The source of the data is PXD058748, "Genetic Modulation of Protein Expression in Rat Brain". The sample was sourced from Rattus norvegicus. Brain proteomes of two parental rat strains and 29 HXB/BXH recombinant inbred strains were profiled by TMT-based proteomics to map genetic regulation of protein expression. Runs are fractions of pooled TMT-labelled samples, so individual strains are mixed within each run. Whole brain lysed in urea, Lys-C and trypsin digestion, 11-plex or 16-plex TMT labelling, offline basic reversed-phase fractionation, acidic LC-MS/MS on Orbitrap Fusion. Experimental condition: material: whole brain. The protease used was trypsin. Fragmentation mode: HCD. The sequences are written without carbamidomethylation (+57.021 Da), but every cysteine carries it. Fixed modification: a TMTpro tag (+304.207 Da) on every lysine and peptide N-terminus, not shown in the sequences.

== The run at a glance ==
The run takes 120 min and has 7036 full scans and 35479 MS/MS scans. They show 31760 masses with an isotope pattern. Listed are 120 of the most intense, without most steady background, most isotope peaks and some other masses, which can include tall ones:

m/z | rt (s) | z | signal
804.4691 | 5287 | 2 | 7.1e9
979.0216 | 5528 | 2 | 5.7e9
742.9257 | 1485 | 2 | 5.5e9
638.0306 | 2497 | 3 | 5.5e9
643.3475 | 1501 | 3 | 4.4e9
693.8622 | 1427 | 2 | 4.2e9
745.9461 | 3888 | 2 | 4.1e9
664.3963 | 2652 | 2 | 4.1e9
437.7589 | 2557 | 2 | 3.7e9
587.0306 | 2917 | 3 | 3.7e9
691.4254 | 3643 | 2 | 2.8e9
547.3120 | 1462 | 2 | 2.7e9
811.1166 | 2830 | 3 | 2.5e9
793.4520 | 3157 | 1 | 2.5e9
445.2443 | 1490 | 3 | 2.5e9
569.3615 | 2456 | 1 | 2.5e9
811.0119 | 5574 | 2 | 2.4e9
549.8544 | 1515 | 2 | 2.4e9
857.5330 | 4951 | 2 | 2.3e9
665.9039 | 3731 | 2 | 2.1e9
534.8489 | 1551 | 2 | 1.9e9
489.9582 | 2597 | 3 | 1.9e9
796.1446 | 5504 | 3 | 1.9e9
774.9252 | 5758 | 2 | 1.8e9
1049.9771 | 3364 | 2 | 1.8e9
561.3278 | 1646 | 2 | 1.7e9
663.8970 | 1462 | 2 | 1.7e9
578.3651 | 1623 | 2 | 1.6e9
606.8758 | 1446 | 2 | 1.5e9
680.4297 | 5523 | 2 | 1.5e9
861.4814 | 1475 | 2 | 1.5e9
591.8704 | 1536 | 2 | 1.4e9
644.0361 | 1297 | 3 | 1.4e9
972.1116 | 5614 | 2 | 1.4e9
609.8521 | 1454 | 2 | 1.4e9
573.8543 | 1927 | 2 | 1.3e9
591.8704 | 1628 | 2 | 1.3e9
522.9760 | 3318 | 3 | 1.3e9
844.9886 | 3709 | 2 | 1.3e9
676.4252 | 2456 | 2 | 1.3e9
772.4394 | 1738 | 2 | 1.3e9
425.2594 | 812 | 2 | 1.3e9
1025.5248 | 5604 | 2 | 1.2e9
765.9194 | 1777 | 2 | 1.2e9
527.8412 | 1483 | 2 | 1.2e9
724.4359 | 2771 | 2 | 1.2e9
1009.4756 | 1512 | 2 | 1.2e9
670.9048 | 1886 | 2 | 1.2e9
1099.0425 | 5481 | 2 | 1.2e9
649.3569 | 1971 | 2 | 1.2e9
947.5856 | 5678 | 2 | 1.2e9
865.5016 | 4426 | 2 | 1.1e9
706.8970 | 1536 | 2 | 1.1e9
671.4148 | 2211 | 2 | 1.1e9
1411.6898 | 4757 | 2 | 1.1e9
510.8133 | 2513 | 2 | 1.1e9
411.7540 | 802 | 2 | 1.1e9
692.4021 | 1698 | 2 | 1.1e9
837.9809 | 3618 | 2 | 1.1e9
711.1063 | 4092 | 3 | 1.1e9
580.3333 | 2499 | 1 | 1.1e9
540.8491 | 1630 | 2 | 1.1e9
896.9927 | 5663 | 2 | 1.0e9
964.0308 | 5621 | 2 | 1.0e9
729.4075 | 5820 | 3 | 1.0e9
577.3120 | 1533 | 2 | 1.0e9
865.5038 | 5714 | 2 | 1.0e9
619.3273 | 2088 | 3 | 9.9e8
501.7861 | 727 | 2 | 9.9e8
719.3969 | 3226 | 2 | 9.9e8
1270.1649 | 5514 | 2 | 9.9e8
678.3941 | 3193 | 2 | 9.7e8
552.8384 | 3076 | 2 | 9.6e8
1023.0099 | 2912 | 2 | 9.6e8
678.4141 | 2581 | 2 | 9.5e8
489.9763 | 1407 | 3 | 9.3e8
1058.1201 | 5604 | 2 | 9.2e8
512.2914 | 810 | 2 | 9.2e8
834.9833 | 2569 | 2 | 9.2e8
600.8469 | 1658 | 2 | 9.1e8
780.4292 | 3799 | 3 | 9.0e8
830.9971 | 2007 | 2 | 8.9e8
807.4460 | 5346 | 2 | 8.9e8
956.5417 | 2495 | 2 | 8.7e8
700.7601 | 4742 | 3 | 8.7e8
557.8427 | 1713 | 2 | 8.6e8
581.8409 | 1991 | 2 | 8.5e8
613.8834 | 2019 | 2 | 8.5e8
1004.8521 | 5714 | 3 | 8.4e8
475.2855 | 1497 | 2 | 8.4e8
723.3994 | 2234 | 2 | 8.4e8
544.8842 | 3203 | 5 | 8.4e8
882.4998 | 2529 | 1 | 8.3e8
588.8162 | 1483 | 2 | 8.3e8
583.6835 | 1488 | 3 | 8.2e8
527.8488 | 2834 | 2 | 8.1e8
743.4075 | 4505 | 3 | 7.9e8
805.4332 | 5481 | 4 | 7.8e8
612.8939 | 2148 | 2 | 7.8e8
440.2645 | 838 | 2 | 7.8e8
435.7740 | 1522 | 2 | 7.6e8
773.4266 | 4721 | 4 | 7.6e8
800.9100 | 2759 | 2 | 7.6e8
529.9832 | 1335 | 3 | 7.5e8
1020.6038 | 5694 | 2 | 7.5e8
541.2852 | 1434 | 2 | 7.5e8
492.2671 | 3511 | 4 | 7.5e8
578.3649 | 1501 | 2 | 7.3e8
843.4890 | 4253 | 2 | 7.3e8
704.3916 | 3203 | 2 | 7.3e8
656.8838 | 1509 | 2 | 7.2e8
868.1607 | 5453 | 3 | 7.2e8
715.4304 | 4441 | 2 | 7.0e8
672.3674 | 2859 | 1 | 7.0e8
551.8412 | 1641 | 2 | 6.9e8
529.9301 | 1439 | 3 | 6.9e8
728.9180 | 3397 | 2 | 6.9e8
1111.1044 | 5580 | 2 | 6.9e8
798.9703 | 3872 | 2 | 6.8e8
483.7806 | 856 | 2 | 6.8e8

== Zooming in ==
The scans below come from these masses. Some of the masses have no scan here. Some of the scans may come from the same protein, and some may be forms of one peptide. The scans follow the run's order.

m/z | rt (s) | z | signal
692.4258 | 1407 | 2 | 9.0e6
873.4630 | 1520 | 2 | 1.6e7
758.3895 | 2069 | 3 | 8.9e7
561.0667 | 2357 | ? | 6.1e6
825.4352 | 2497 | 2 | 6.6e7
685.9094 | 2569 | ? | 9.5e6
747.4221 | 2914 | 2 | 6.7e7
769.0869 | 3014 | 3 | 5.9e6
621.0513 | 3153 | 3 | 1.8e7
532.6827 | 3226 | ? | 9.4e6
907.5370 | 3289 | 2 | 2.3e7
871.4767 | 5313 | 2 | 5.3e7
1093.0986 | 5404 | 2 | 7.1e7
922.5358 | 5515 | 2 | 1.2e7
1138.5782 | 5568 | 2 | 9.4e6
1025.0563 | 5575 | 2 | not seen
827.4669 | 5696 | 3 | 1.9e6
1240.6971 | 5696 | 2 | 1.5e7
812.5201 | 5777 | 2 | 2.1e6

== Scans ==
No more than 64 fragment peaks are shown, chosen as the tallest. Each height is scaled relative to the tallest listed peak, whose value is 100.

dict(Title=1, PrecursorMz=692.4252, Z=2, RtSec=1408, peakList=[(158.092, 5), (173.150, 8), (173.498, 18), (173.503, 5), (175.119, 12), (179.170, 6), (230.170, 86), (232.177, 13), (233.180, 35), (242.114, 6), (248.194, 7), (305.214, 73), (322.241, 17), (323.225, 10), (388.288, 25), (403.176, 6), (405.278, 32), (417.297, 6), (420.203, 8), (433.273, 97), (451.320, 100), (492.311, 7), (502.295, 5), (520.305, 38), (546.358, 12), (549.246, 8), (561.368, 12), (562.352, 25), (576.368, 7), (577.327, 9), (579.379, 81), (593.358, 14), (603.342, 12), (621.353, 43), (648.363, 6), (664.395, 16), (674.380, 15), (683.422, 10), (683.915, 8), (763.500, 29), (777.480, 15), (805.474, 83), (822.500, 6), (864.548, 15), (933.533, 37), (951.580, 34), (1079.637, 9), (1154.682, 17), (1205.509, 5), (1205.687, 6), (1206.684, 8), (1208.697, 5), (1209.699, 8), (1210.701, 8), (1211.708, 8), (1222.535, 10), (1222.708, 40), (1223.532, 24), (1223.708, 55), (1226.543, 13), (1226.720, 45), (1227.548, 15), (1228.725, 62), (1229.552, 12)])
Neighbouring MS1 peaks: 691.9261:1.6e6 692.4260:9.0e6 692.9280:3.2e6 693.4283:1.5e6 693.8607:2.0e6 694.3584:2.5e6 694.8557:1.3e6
Ranked matches: {"QSTAIQK": 0.70}
Fragment assignments: intact tag = 305.214, a1 = 405.278, b1 = 433.273, y1 = 451.320, a2 = 492.311, b2-H2O = 502.295, b2 = 520.305, y2-H2O = 561.368, y2-NH3 = 562.352, y2 = 579.379, a3 = 593.358, b3-H2O = 603.342, b3 = 621.353, b4-H2O = 674.380, parent-H2O^2 = 683.422, parent-NH3^2 = 683.915, y4 = 763.500, a5 = 777.480, b5 = 805.474, y5 = 864.548, b6 = 933.533, y6 = 951.580

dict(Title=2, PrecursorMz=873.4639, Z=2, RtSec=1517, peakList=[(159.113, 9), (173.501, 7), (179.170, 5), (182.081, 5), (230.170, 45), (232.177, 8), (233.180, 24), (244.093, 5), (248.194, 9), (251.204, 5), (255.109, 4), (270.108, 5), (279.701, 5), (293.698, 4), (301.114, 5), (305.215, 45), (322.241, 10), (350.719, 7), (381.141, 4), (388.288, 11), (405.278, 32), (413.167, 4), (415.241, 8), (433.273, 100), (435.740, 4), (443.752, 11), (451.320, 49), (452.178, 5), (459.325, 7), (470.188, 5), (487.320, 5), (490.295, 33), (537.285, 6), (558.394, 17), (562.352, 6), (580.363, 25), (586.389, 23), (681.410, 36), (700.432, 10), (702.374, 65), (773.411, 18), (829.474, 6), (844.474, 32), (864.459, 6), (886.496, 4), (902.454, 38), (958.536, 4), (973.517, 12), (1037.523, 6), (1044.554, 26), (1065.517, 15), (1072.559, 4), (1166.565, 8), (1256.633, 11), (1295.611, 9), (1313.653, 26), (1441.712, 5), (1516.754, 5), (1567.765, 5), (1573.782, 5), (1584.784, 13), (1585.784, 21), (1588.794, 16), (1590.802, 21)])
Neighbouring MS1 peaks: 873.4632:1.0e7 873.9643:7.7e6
Ranked matches: {"QGPDAEYTEK": 0.99}
Fragment assignments: int. GPD = 270.108, intact tag = 305.215, a1 = 405.278, int. PDAE = 413.167, b1 = 433.273, y1 = 451.320, b2 = 490.295, y2-H2O = 562.352, y2 = 580.363, y3 = 681.410, b4 = 702.374, b5 = 773.411, y4 = 844.474, parent-H2O^2 = 864.459, b6 = 902.454, y5 = 973.517, a7 = 1037.523, y6 = 1044.554, b7 = 1065.517, b8 = 1166.565, y8 = 1256.633, b9 = 1295.611, y9 = 1313.653

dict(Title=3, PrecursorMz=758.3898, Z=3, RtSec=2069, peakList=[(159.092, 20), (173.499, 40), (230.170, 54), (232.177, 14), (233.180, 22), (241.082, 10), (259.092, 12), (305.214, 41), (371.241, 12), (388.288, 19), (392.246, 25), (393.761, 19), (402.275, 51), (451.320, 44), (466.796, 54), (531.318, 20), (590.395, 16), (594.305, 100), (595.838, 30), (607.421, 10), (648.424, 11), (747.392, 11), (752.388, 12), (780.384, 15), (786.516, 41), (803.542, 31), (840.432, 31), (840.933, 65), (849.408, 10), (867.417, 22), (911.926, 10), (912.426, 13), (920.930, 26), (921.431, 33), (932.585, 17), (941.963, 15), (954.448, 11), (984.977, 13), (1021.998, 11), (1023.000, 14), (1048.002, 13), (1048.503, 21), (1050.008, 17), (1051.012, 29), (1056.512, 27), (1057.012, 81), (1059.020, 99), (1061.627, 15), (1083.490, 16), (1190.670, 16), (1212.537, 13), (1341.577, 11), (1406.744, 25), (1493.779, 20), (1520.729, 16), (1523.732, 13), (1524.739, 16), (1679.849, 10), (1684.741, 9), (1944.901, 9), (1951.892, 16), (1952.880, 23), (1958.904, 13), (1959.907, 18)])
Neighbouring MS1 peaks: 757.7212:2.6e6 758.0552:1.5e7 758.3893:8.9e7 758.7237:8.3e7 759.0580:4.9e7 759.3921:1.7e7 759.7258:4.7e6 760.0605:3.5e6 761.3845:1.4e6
Ranked matches: {"SSDWSSEEEEPVRK": 0.99}
Fragment assignments: W immonium = 159.092, int. EE-H2O = 241.082, int. EE = 259.092, intact tag = 305.214, b1 = 392.246, y4-NH3^2 = 393.761, y4^2 = 402.275, y1 = 451.320, y5^2 = 466.796, y6^2 = 531.318, y2-NH3 = 590.395, b3 = 594.305, y7^2 = 595.838, y2 = 607.421, y10^2 = 747.392, parent-H2O^3 = 752.388, b4 = 780.384, y4-NH3 = 786.516, y4 = 803.542, y11^2 = 840.432, b5-H2O = 849.408, b5 = 867.417, b13^2 = 911.926, b13^2 iso1 = 912.426, y5 = 932.585, b6 = 954.448, y6 = 1061.627, b7 = 1083.490, y7 = 1190.670, b8 = 1212.537, b9 = 1341.577, y9 = 1406.744, y10 = 1493.779, y11 = 1679.849

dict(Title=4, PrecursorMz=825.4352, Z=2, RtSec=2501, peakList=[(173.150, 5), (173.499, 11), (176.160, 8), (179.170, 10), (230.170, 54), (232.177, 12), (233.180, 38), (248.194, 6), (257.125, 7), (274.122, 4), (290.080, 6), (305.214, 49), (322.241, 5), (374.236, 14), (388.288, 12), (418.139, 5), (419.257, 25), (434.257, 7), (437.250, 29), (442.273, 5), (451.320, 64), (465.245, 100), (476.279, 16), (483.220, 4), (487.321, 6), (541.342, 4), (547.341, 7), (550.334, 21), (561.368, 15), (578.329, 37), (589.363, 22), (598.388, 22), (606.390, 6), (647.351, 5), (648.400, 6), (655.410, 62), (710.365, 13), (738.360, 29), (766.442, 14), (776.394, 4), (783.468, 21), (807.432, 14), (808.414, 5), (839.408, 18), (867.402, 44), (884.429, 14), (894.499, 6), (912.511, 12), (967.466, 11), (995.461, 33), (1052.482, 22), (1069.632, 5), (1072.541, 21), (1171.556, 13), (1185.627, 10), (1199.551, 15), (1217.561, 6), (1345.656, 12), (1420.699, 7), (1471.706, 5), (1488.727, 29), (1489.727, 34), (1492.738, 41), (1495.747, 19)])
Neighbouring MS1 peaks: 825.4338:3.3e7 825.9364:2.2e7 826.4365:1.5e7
Ranked matches: {"CICEQGFK": 0.99}
Fragment assignments: int. IC = 274.122, int. CE = 290.080, intact tag = 305.214, int. CEQ = 418.139, a1 = 437.250, y1 = 451.320, b1 = 465.245, a2 = 550.334, b2 = 578.329, y2 = 598.388, y3 = 655.410, a3 = 710.365, b3 = 738.360, y4-NH3 = 766.442, y4 = 783.468, a4 = 839.408, b4 = 867.402, y5-H2O = 894.499, y5 = 912.511, a5 = 967.466, b5 = 995.461, b6 = 1052.482, y6 = 1072.541, a7 = 1171.556, y7 = 1185.627, b7 = 1199.551

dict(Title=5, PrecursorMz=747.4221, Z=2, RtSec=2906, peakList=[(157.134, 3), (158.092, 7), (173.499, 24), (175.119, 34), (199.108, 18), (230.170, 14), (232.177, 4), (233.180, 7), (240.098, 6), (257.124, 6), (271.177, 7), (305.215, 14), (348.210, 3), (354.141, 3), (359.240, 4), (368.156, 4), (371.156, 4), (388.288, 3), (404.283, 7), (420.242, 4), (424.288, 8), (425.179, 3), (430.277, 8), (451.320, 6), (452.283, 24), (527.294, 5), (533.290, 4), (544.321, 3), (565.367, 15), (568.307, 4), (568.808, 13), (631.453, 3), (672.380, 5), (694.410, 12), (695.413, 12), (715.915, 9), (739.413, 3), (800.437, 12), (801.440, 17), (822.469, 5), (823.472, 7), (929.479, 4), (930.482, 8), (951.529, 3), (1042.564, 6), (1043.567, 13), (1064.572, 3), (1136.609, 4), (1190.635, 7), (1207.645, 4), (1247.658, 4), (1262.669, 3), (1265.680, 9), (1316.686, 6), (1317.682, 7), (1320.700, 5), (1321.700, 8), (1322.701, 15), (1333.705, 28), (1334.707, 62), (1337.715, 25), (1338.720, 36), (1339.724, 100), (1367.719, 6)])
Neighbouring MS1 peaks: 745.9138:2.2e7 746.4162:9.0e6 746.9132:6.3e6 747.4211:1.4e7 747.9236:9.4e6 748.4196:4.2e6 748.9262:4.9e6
Ranked matches: {"FLEQQNAALR": 0.99}
Fragment assignments: y1-NH3 = 158.092, y1 = 175.119, int. NAA = 257.124, y2-NH3 = 271.177, intact tag = 305.215, y3 = 359.240, a1 = 424.288, y4 = 430.277, b1 = 452.283, y5-NH3 = 527.294, y5 = 544.321, b2 = 565.367, y6 = 672.380, b3 = 694.410, y7 = 800.437, b4 = 822.469, y8 = 929.479, y9 = 1042.564, b6 = 1064.572

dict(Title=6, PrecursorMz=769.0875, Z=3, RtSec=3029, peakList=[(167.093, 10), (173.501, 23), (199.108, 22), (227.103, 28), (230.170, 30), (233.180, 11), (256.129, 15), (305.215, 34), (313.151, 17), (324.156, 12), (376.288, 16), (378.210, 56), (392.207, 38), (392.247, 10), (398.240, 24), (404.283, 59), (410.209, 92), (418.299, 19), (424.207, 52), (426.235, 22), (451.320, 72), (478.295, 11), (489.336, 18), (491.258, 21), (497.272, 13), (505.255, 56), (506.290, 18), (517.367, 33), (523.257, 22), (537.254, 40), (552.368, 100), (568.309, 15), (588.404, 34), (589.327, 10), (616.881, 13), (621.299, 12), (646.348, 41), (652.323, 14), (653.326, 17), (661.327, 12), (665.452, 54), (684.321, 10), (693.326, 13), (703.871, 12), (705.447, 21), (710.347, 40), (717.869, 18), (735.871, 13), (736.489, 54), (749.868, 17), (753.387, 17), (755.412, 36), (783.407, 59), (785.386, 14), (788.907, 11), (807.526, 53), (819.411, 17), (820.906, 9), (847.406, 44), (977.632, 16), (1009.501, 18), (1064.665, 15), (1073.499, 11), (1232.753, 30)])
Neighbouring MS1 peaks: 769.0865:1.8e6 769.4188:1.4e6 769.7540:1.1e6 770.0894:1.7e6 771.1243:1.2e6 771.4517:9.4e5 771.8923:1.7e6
Ranked matches: {"SNM(ox)GHPEPASGLAALTK": 0.99}
Fragment assignments: int. PE-CO = 199.108, int. PE = 227.103, int. PAS = 256.129, intact tag = 305.215, int. PASG = 313.151, int. PEP = 324.156, b1 = 392.247, b5^2 = 424.207, int. PASGL = 426.235, y1 = 451.320, a2 = 478.295, int. PASGLA = 497.272, b2 = 506.290, b7^2 = 537.254, y2 = 552.368, b3-CH4SO = 589.327, y10^2 = 616.881, b9^2 = 621.299, b4-CH4SO = 646.348, b3 = 653.326, y3 = 665.452, b11-H2O^2 = 684.321, b11^2 = 693.326, b4 = 710.347, y4 = 736.489, b12^2 = 749.868, b5-CH4SO = 783.407, b13^2 = 785.386, y5 = 807.526, a5 = 819.411, b14^2 = 820.906, b5 = 847.406, y7 = 977.632, b7-CH4SO = 1009.501, y8 = 1064.665, b7 = 1073.499, y10 = 1232.753

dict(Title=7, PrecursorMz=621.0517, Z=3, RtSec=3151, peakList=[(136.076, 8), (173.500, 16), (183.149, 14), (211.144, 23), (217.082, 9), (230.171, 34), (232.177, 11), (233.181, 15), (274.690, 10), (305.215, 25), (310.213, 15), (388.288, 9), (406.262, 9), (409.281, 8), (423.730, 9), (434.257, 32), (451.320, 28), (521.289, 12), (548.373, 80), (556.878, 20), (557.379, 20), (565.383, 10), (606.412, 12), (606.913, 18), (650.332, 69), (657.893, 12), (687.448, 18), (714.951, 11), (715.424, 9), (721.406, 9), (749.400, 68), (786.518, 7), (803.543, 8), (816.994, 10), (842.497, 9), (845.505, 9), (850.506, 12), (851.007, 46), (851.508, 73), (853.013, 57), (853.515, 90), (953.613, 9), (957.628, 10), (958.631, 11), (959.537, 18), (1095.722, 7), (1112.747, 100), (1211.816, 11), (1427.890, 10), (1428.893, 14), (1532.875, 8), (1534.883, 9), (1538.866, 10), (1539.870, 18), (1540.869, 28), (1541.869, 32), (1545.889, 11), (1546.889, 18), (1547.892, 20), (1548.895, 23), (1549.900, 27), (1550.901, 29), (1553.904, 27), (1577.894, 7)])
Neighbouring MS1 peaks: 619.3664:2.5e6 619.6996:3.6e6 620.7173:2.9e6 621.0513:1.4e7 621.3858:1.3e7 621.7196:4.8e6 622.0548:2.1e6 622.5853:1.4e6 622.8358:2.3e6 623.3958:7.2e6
Ranked matches: {"ESEVPLVVRPK": 0.99}
Fragment assignments: y2^2 = 274.690, intact tag = 305.215, int. VPL = 310.213, a1 = 406.262, int. VPLV = 409.281, b1 = 434.257, y1 = 451.320, b2 = 521.289, y2 = 548.373, y7^2 = 556.878, y7^2 iso1 = 557.379, int. PLVVR = 565.383, y8^2 = 606.412, y8^2 iso1 = 606.913, b3 = 650.332, y3-NH3 = 687.448, a4 = 721.406, b4 = 749.400, y4-NH3 = 786.518, y4 = 803.543, b6 = 959.537, y7-NH3 = 1095.722, y7 = 1112.747, y8 = 1211.816, y10 = 1427.890, y10 iso1 = 1428.893

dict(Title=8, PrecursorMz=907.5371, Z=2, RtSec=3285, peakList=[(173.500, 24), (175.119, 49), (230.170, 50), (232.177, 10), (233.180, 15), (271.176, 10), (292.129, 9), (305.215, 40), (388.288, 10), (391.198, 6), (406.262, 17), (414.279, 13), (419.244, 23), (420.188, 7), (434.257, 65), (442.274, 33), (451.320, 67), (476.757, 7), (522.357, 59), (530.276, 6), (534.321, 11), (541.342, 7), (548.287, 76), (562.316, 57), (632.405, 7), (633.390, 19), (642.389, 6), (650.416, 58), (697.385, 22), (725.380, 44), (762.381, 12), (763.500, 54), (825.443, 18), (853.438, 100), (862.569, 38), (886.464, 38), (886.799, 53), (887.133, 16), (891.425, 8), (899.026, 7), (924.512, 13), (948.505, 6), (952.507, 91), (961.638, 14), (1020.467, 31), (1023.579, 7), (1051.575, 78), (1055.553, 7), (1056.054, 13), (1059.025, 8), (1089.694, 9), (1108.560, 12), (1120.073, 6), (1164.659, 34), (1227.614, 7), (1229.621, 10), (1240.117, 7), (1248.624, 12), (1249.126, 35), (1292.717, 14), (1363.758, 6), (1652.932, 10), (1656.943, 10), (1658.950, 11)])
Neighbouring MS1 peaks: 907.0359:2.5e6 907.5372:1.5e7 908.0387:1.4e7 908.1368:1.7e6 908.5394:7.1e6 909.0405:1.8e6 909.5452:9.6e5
Ranked matches: {"EQYQVVIQAK": 0.99}
Fragment assignments: int. QY = 292.129, intact tag = 305.215, int. YQV = 391.198, a1 = 406.262, int. QYQ = 420.188, b1 = 434.257, y1 = 451.320, y2 = 522.357, a2 = 534.321, b2 = 562.316, y3-H2O = 632.405, y3-NH3 = 633.390, y3 = 650.416, a3 = 697.385, b3 = 725.380, y4 = 763.500, a4 = 825.443, b4 = 853.438, y5 = 862.569, parent-NH3^2 = 899.026, a5 = 924.512, b5 = 952.507, y6 = 961.638, a6 = 1023.579, b6 = 1051.575, y7 = 1089.694, b7 = 1164.659, b8 = 1292.717, b9 = 1363.758

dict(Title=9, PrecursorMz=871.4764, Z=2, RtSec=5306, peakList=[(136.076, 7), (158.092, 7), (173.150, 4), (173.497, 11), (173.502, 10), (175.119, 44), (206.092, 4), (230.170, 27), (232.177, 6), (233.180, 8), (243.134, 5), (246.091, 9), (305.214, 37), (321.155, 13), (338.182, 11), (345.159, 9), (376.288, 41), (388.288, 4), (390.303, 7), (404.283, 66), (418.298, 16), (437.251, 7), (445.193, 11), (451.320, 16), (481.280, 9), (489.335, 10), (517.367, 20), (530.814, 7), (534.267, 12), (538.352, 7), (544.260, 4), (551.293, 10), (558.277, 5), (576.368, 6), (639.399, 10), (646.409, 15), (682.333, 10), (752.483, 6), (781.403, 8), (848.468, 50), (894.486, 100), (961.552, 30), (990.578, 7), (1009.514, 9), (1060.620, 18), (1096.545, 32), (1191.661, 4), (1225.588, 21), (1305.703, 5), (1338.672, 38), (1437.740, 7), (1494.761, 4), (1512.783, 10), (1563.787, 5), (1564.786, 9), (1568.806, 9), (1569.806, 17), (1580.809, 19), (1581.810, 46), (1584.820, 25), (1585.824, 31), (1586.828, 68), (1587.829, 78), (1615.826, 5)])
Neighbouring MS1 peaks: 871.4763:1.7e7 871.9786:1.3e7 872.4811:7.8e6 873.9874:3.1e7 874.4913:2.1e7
Ranked matches: {"VLESDLVMNVYR": 0.99}
Fragment assignments: Y immonium = 136.076, y1-NH3 = 158.092, y1 = 175.119, int. LE = 243.134, int. MN = 246.091, intact tag = 305.214, y2-NH3 = 321.155, y2 = 338.182, int. VMN = 345.159, a1 = 376.288, b1 = 404.283, y3 = 437.251, int. LESD = 445.193, b2 = 517.367, y4-NH3 = 534.267, y4 = 551.293, b3 = 646.409, y5 = 682.333, y6 = 781.403, b5 = 848.468, y7 = 894.486, b6 = 961.552, y8 = 1009.514, b7 = 1060.620, y9 = 1096.545, b8 = 1191.661, y10 = 1225.588, b9 = 1305.703, y11 = 1338.672

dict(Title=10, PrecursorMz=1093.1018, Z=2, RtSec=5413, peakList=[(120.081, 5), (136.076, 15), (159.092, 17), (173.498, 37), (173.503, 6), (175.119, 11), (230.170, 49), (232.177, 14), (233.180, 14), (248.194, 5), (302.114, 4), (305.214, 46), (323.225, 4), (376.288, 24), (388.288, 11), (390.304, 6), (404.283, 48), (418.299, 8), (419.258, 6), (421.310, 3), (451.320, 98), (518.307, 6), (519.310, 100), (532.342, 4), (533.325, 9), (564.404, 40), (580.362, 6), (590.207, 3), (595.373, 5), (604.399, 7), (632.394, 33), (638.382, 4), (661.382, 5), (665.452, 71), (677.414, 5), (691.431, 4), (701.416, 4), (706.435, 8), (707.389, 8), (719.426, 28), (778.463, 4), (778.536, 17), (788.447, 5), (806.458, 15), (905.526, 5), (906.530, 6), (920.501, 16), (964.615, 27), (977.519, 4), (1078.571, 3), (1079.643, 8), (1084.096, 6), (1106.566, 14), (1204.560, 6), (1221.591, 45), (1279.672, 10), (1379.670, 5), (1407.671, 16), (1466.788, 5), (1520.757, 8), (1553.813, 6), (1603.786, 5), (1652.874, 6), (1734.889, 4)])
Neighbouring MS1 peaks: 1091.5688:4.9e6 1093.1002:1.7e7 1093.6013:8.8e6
Ranked matches: {"VDISSNGEDWITLK": 0.99}
Fragment assignments: W immonium = 159.092, int. DW = 302.114, intact tag = 305.214, a1 = 376.288, b1 = 404.283, y1 = 451.320, b2 = 519.310, y2 = 564.404, a3 = 604.399, b3 = 632.394, y3 = 665.452, a4 = 691.431, b4-H2O = 701.416, b4 = 719.426, a5 = 778.463, y4 = 778.536, b5-H2O = 788.447, b5 = 806.458, b6 = 920.501, y5 = 964.615, b7 = 977.519, a8 = 1078.571, y6 = 1079.643, parent-H2O^2 = 1084.096, b8 = 1106.566, b9-NH3 = 1204.560, b9 = 1221.591, a10 = 1379.670, b10 = 1407.671, y10 = 1466.788, b11 = 1520.757, y11 = 1553.813, b12-H2O = 1603.786, b13 = 1734.889

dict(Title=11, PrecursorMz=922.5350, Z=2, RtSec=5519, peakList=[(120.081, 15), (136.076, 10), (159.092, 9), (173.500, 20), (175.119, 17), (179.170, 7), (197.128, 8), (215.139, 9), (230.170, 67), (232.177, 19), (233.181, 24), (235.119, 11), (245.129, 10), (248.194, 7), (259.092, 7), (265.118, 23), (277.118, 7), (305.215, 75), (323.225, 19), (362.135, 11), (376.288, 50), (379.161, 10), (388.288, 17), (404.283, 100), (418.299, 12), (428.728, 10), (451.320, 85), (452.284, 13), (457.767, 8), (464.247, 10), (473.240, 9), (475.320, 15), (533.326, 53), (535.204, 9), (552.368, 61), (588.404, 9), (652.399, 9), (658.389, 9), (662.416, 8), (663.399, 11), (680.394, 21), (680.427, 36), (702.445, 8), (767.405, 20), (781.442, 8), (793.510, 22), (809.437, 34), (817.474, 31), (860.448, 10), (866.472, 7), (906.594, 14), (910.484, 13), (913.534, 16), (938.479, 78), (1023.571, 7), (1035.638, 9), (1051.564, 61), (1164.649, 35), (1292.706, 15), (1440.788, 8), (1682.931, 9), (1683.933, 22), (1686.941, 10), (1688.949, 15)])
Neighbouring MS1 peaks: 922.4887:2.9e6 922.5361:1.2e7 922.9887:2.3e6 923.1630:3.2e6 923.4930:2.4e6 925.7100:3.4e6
Ranked matches: {"VEFEELLQTK": 0.99}
Fragment assignments: F immonium = 120.081, int. EE = 259.092, int. EF = 277.118, intact tag = 305.215, a1 = 376.288, b1 = 404.283, y1 = 451.320, b2 = 533.326, int. EFEE = 535.204, y2 = 552.368, a3 = 652.399, y3-H2O = 662.416, y3-NH3 = 663.399, b3 = 680.394, y3 = 680.427, a4 = 781.442, y4 = 793.510, b4 = 809.437, y5 = 906.594, a5 = 910.484, parent-H2O^2 = 913.534, b5 = 938.479, a6 = 1023.571, y6 = 1035.638, b6 = 1051.564, b7 = 1164.649, b8 = 1292.706, y9 = 1440.788

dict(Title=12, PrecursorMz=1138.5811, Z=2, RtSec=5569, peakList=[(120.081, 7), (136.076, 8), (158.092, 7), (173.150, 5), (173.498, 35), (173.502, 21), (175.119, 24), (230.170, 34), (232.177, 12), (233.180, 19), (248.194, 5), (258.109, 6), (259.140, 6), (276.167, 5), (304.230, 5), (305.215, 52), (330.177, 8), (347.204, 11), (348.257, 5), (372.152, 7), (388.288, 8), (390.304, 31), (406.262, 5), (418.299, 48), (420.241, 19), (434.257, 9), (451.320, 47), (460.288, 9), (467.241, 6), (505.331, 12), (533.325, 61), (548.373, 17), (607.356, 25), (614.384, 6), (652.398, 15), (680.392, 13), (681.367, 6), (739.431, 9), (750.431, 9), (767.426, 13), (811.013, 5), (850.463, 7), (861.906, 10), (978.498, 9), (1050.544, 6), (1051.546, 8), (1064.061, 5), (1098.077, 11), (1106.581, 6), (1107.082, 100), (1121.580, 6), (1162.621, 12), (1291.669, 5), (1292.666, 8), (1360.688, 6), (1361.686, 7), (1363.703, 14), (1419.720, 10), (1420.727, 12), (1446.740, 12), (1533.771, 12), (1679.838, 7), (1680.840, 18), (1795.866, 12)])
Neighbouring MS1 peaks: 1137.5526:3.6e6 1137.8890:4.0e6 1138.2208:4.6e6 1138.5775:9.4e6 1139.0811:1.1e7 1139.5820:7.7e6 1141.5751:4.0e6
Ranked matches: {"LDFSM(ox)AEALNQEFLATR": 0.99}
Fragment assignments: F immonium = 120.081, y1-NH3 = 158.092, y1 = 175.119, y2-NH3 = 259.140, y2 = 276.167, intact tag = 305.215, y3-NH3 = 330.177, y3 = 347.204, int. NQE = 372.152, a1 = 390.304, b1 = 418.299, y4 = 460.288, a2 = 505.331, b2 = 533.325, y5 = 607.356, a3 = 652.398, b3 = 680.392, a4 = 739.431, b4 = 767.426, b5-CH4SO = 850.463, y8 = 978.498, b7-CH4SO = 1050.544, parent-CH4SO^2 = 1106.581, b8-CH4SO = 1121.580, y10 = 1162.621, y11 = 1291.669, y15-CH4SO = 1679.838

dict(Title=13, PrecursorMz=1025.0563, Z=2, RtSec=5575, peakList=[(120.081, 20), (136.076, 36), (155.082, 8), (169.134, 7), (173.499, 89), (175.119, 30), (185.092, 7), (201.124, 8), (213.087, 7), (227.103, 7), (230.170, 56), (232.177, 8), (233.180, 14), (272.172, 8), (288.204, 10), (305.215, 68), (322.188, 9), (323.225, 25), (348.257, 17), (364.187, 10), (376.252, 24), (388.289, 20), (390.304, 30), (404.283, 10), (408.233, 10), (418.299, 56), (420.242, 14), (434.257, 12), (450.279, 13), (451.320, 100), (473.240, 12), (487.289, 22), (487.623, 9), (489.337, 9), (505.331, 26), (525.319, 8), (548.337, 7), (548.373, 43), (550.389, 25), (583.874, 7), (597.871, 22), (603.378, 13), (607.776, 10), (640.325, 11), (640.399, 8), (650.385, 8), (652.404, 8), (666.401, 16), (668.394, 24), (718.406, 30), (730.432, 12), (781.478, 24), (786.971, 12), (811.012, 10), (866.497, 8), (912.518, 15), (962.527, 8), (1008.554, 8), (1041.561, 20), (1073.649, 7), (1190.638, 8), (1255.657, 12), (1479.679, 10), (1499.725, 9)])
Ranked matches: {"LSYLMEVDEDVK": 0.99}
Fragment assignments: Y immonium = 136.076, intact tag = 305.215, int. SYL = 364.187, a1 = 390.304, b1 = 418.299, y1 = 451.320, int. LMEV = 473.240, b2 = 505.331, y2 = 550.389, a3 = 640.399, b3-H2O = 650.385, b3 = 668.394, b4 = 781.478, b5 = 912.518, y6 = 1008.554, b6 = 1041.561, b8 = 1255.657, b10 = 1499.725

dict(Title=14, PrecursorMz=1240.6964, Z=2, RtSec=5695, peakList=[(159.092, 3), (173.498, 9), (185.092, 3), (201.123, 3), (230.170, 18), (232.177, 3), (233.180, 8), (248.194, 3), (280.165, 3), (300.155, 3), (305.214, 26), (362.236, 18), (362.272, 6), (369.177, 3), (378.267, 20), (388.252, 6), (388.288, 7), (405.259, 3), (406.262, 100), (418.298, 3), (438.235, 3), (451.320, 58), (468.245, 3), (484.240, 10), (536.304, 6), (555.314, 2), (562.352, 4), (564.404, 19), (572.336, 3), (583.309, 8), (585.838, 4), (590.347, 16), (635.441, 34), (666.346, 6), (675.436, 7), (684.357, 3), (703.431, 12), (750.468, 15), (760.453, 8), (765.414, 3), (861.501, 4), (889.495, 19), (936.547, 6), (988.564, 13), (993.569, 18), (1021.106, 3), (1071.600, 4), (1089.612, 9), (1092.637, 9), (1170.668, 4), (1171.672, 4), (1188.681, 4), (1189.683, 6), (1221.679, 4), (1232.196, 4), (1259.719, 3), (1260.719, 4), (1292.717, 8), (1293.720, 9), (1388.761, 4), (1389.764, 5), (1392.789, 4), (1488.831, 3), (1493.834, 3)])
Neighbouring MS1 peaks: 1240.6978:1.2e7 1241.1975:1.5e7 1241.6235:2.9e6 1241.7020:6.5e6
Ranked matches: {"TPSLGEVTVAEVGWDALK": 0.99}
Fragment assignments: W immonium = 159.092, int. PS = 185.092, int. SL = 201.123, int. LGE = 300.155, intact tag = 305.214, a1 = 378.267, b1 = 406.262, y1 = 451.320, int. PSLGE = 484.240, a3 = 562.352, y2 = 564.404, b3-H2O = 572.336, int. PSLGEV = 583.309, b3 = 590.347, y3 = 635.441, a4 = 675.436, b4 = 703.431, y4 = 750.468, b5 = 760.453, a6 = 861.501, b6 = 889.495, y5 = 936.547, b7 = 988.564, y6 = 993.569, b8-H2O = 1071.600, b8 = 1089.612, y7 = 1092.637, b9-H2O = 1170.668, b9-H2O iso1 = 1171.672, b9 = 1188.681, y8 = 1221.679, parent-NH3^2 = 1232.196, b10 = 1259.719, b10 iso1 = 1260.719, y9 = 1292.717, y9 iso1 = 1293.720, b11 = 1388.761, b11 iso1 = 1389.764

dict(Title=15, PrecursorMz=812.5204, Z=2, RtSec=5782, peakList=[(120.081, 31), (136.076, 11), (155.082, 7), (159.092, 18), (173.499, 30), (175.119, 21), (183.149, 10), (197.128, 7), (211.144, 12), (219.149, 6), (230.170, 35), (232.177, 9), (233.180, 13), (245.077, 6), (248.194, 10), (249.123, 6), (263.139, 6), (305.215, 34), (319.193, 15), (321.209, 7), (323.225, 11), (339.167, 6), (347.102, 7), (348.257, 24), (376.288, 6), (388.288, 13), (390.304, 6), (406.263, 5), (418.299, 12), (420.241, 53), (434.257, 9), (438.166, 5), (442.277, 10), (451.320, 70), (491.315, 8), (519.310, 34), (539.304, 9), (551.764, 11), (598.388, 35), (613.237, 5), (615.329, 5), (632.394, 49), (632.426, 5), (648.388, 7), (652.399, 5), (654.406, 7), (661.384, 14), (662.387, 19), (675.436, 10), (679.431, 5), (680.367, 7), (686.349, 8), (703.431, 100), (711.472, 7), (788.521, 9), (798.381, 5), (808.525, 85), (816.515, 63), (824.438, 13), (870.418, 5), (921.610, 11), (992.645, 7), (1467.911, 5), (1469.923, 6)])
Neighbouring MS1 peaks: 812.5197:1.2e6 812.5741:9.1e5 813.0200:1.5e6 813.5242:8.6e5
Ranked matches: {"DVLALPIFK": 0.99}
Fragment assignments: F immonium = 120.081, int. LP-CO = 183.149, int. LP = 211.144, intact tag = 305.215, b1 = 420.241, y1 = 451.320, a2 = 491.315, b2 = 519.310, y2 = 598.388, b3 = 632.394, a4 = 675.436, b4 = 703.431, y3 = 711.472, a5 = 788.521, y4 = 808.525, b5 = 816.515, y5 = 921.610, y6 = 992.645

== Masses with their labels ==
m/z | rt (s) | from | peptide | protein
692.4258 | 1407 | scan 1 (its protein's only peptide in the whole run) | QSTAIQK (uncertain) | Ferry3, if the peptide is right (rests on one peptide)
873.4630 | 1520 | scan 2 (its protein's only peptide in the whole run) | QGPDAEYTEK | Ephb3 (rests on one peptide)
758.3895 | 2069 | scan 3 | SSDWSSEEEEPVRK | Atl1
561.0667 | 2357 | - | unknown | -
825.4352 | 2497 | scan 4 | CICEQGFK | Tnc
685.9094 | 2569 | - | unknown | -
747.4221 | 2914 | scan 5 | FLEQQNAALR | Prph
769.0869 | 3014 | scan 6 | SNM(ox)GHPEPASGLAALTK | Fasn
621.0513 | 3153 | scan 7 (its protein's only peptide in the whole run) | ESEVPLVVRPK | Gprasp2 (rests on one peptide)
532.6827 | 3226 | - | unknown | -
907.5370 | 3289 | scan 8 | EQYQVVIQAK | Cdh9
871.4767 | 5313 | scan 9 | VLESDLVMNVYR | Fasn
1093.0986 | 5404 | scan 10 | VDISSNGEDWITLK | Nrp1
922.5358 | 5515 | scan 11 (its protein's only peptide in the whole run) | VEFEELLQTK | Pdzd8 (rests on one peptide)
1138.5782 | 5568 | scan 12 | LDFSM(ox)AEALNQEFLATR | Prph
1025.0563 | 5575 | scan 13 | LSYLMEVDEDVK | Cdh9
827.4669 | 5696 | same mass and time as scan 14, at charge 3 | TPSLGEVTVAEVGWDALK | Tnc
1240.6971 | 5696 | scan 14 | TPSLGEVTVAEVGWDALK | Tnc
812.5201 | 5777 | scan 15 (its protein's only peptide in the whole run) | DVLALPIFK | Ubp1 (rests on one peptide)

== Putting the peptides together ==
- Scans 4 and 14: 2 peptides of Tenascin (Tnc, A0A8I6ARC1). These scans cover residues 454-461 and 1165-1182 of its 2202 residues.
- Scans 5 and 12: 2 peptides of Peripherin (Prph, P21807). These scans cover residues 75-91 and 114-123 of its 468 residues.
- Scans 6 and 9: 2 peptides of Fatty acid synthase (Fasn, P12785). These scans cover residues 327-343 and 1489-1500 of its 2505 residues.
- Scans 8 and 13: 2 peptides of Cadherin 9 (Cdh9, A0ABK0LDS0). These scans cover residues 248-257 and 404-415 of its 807 residues.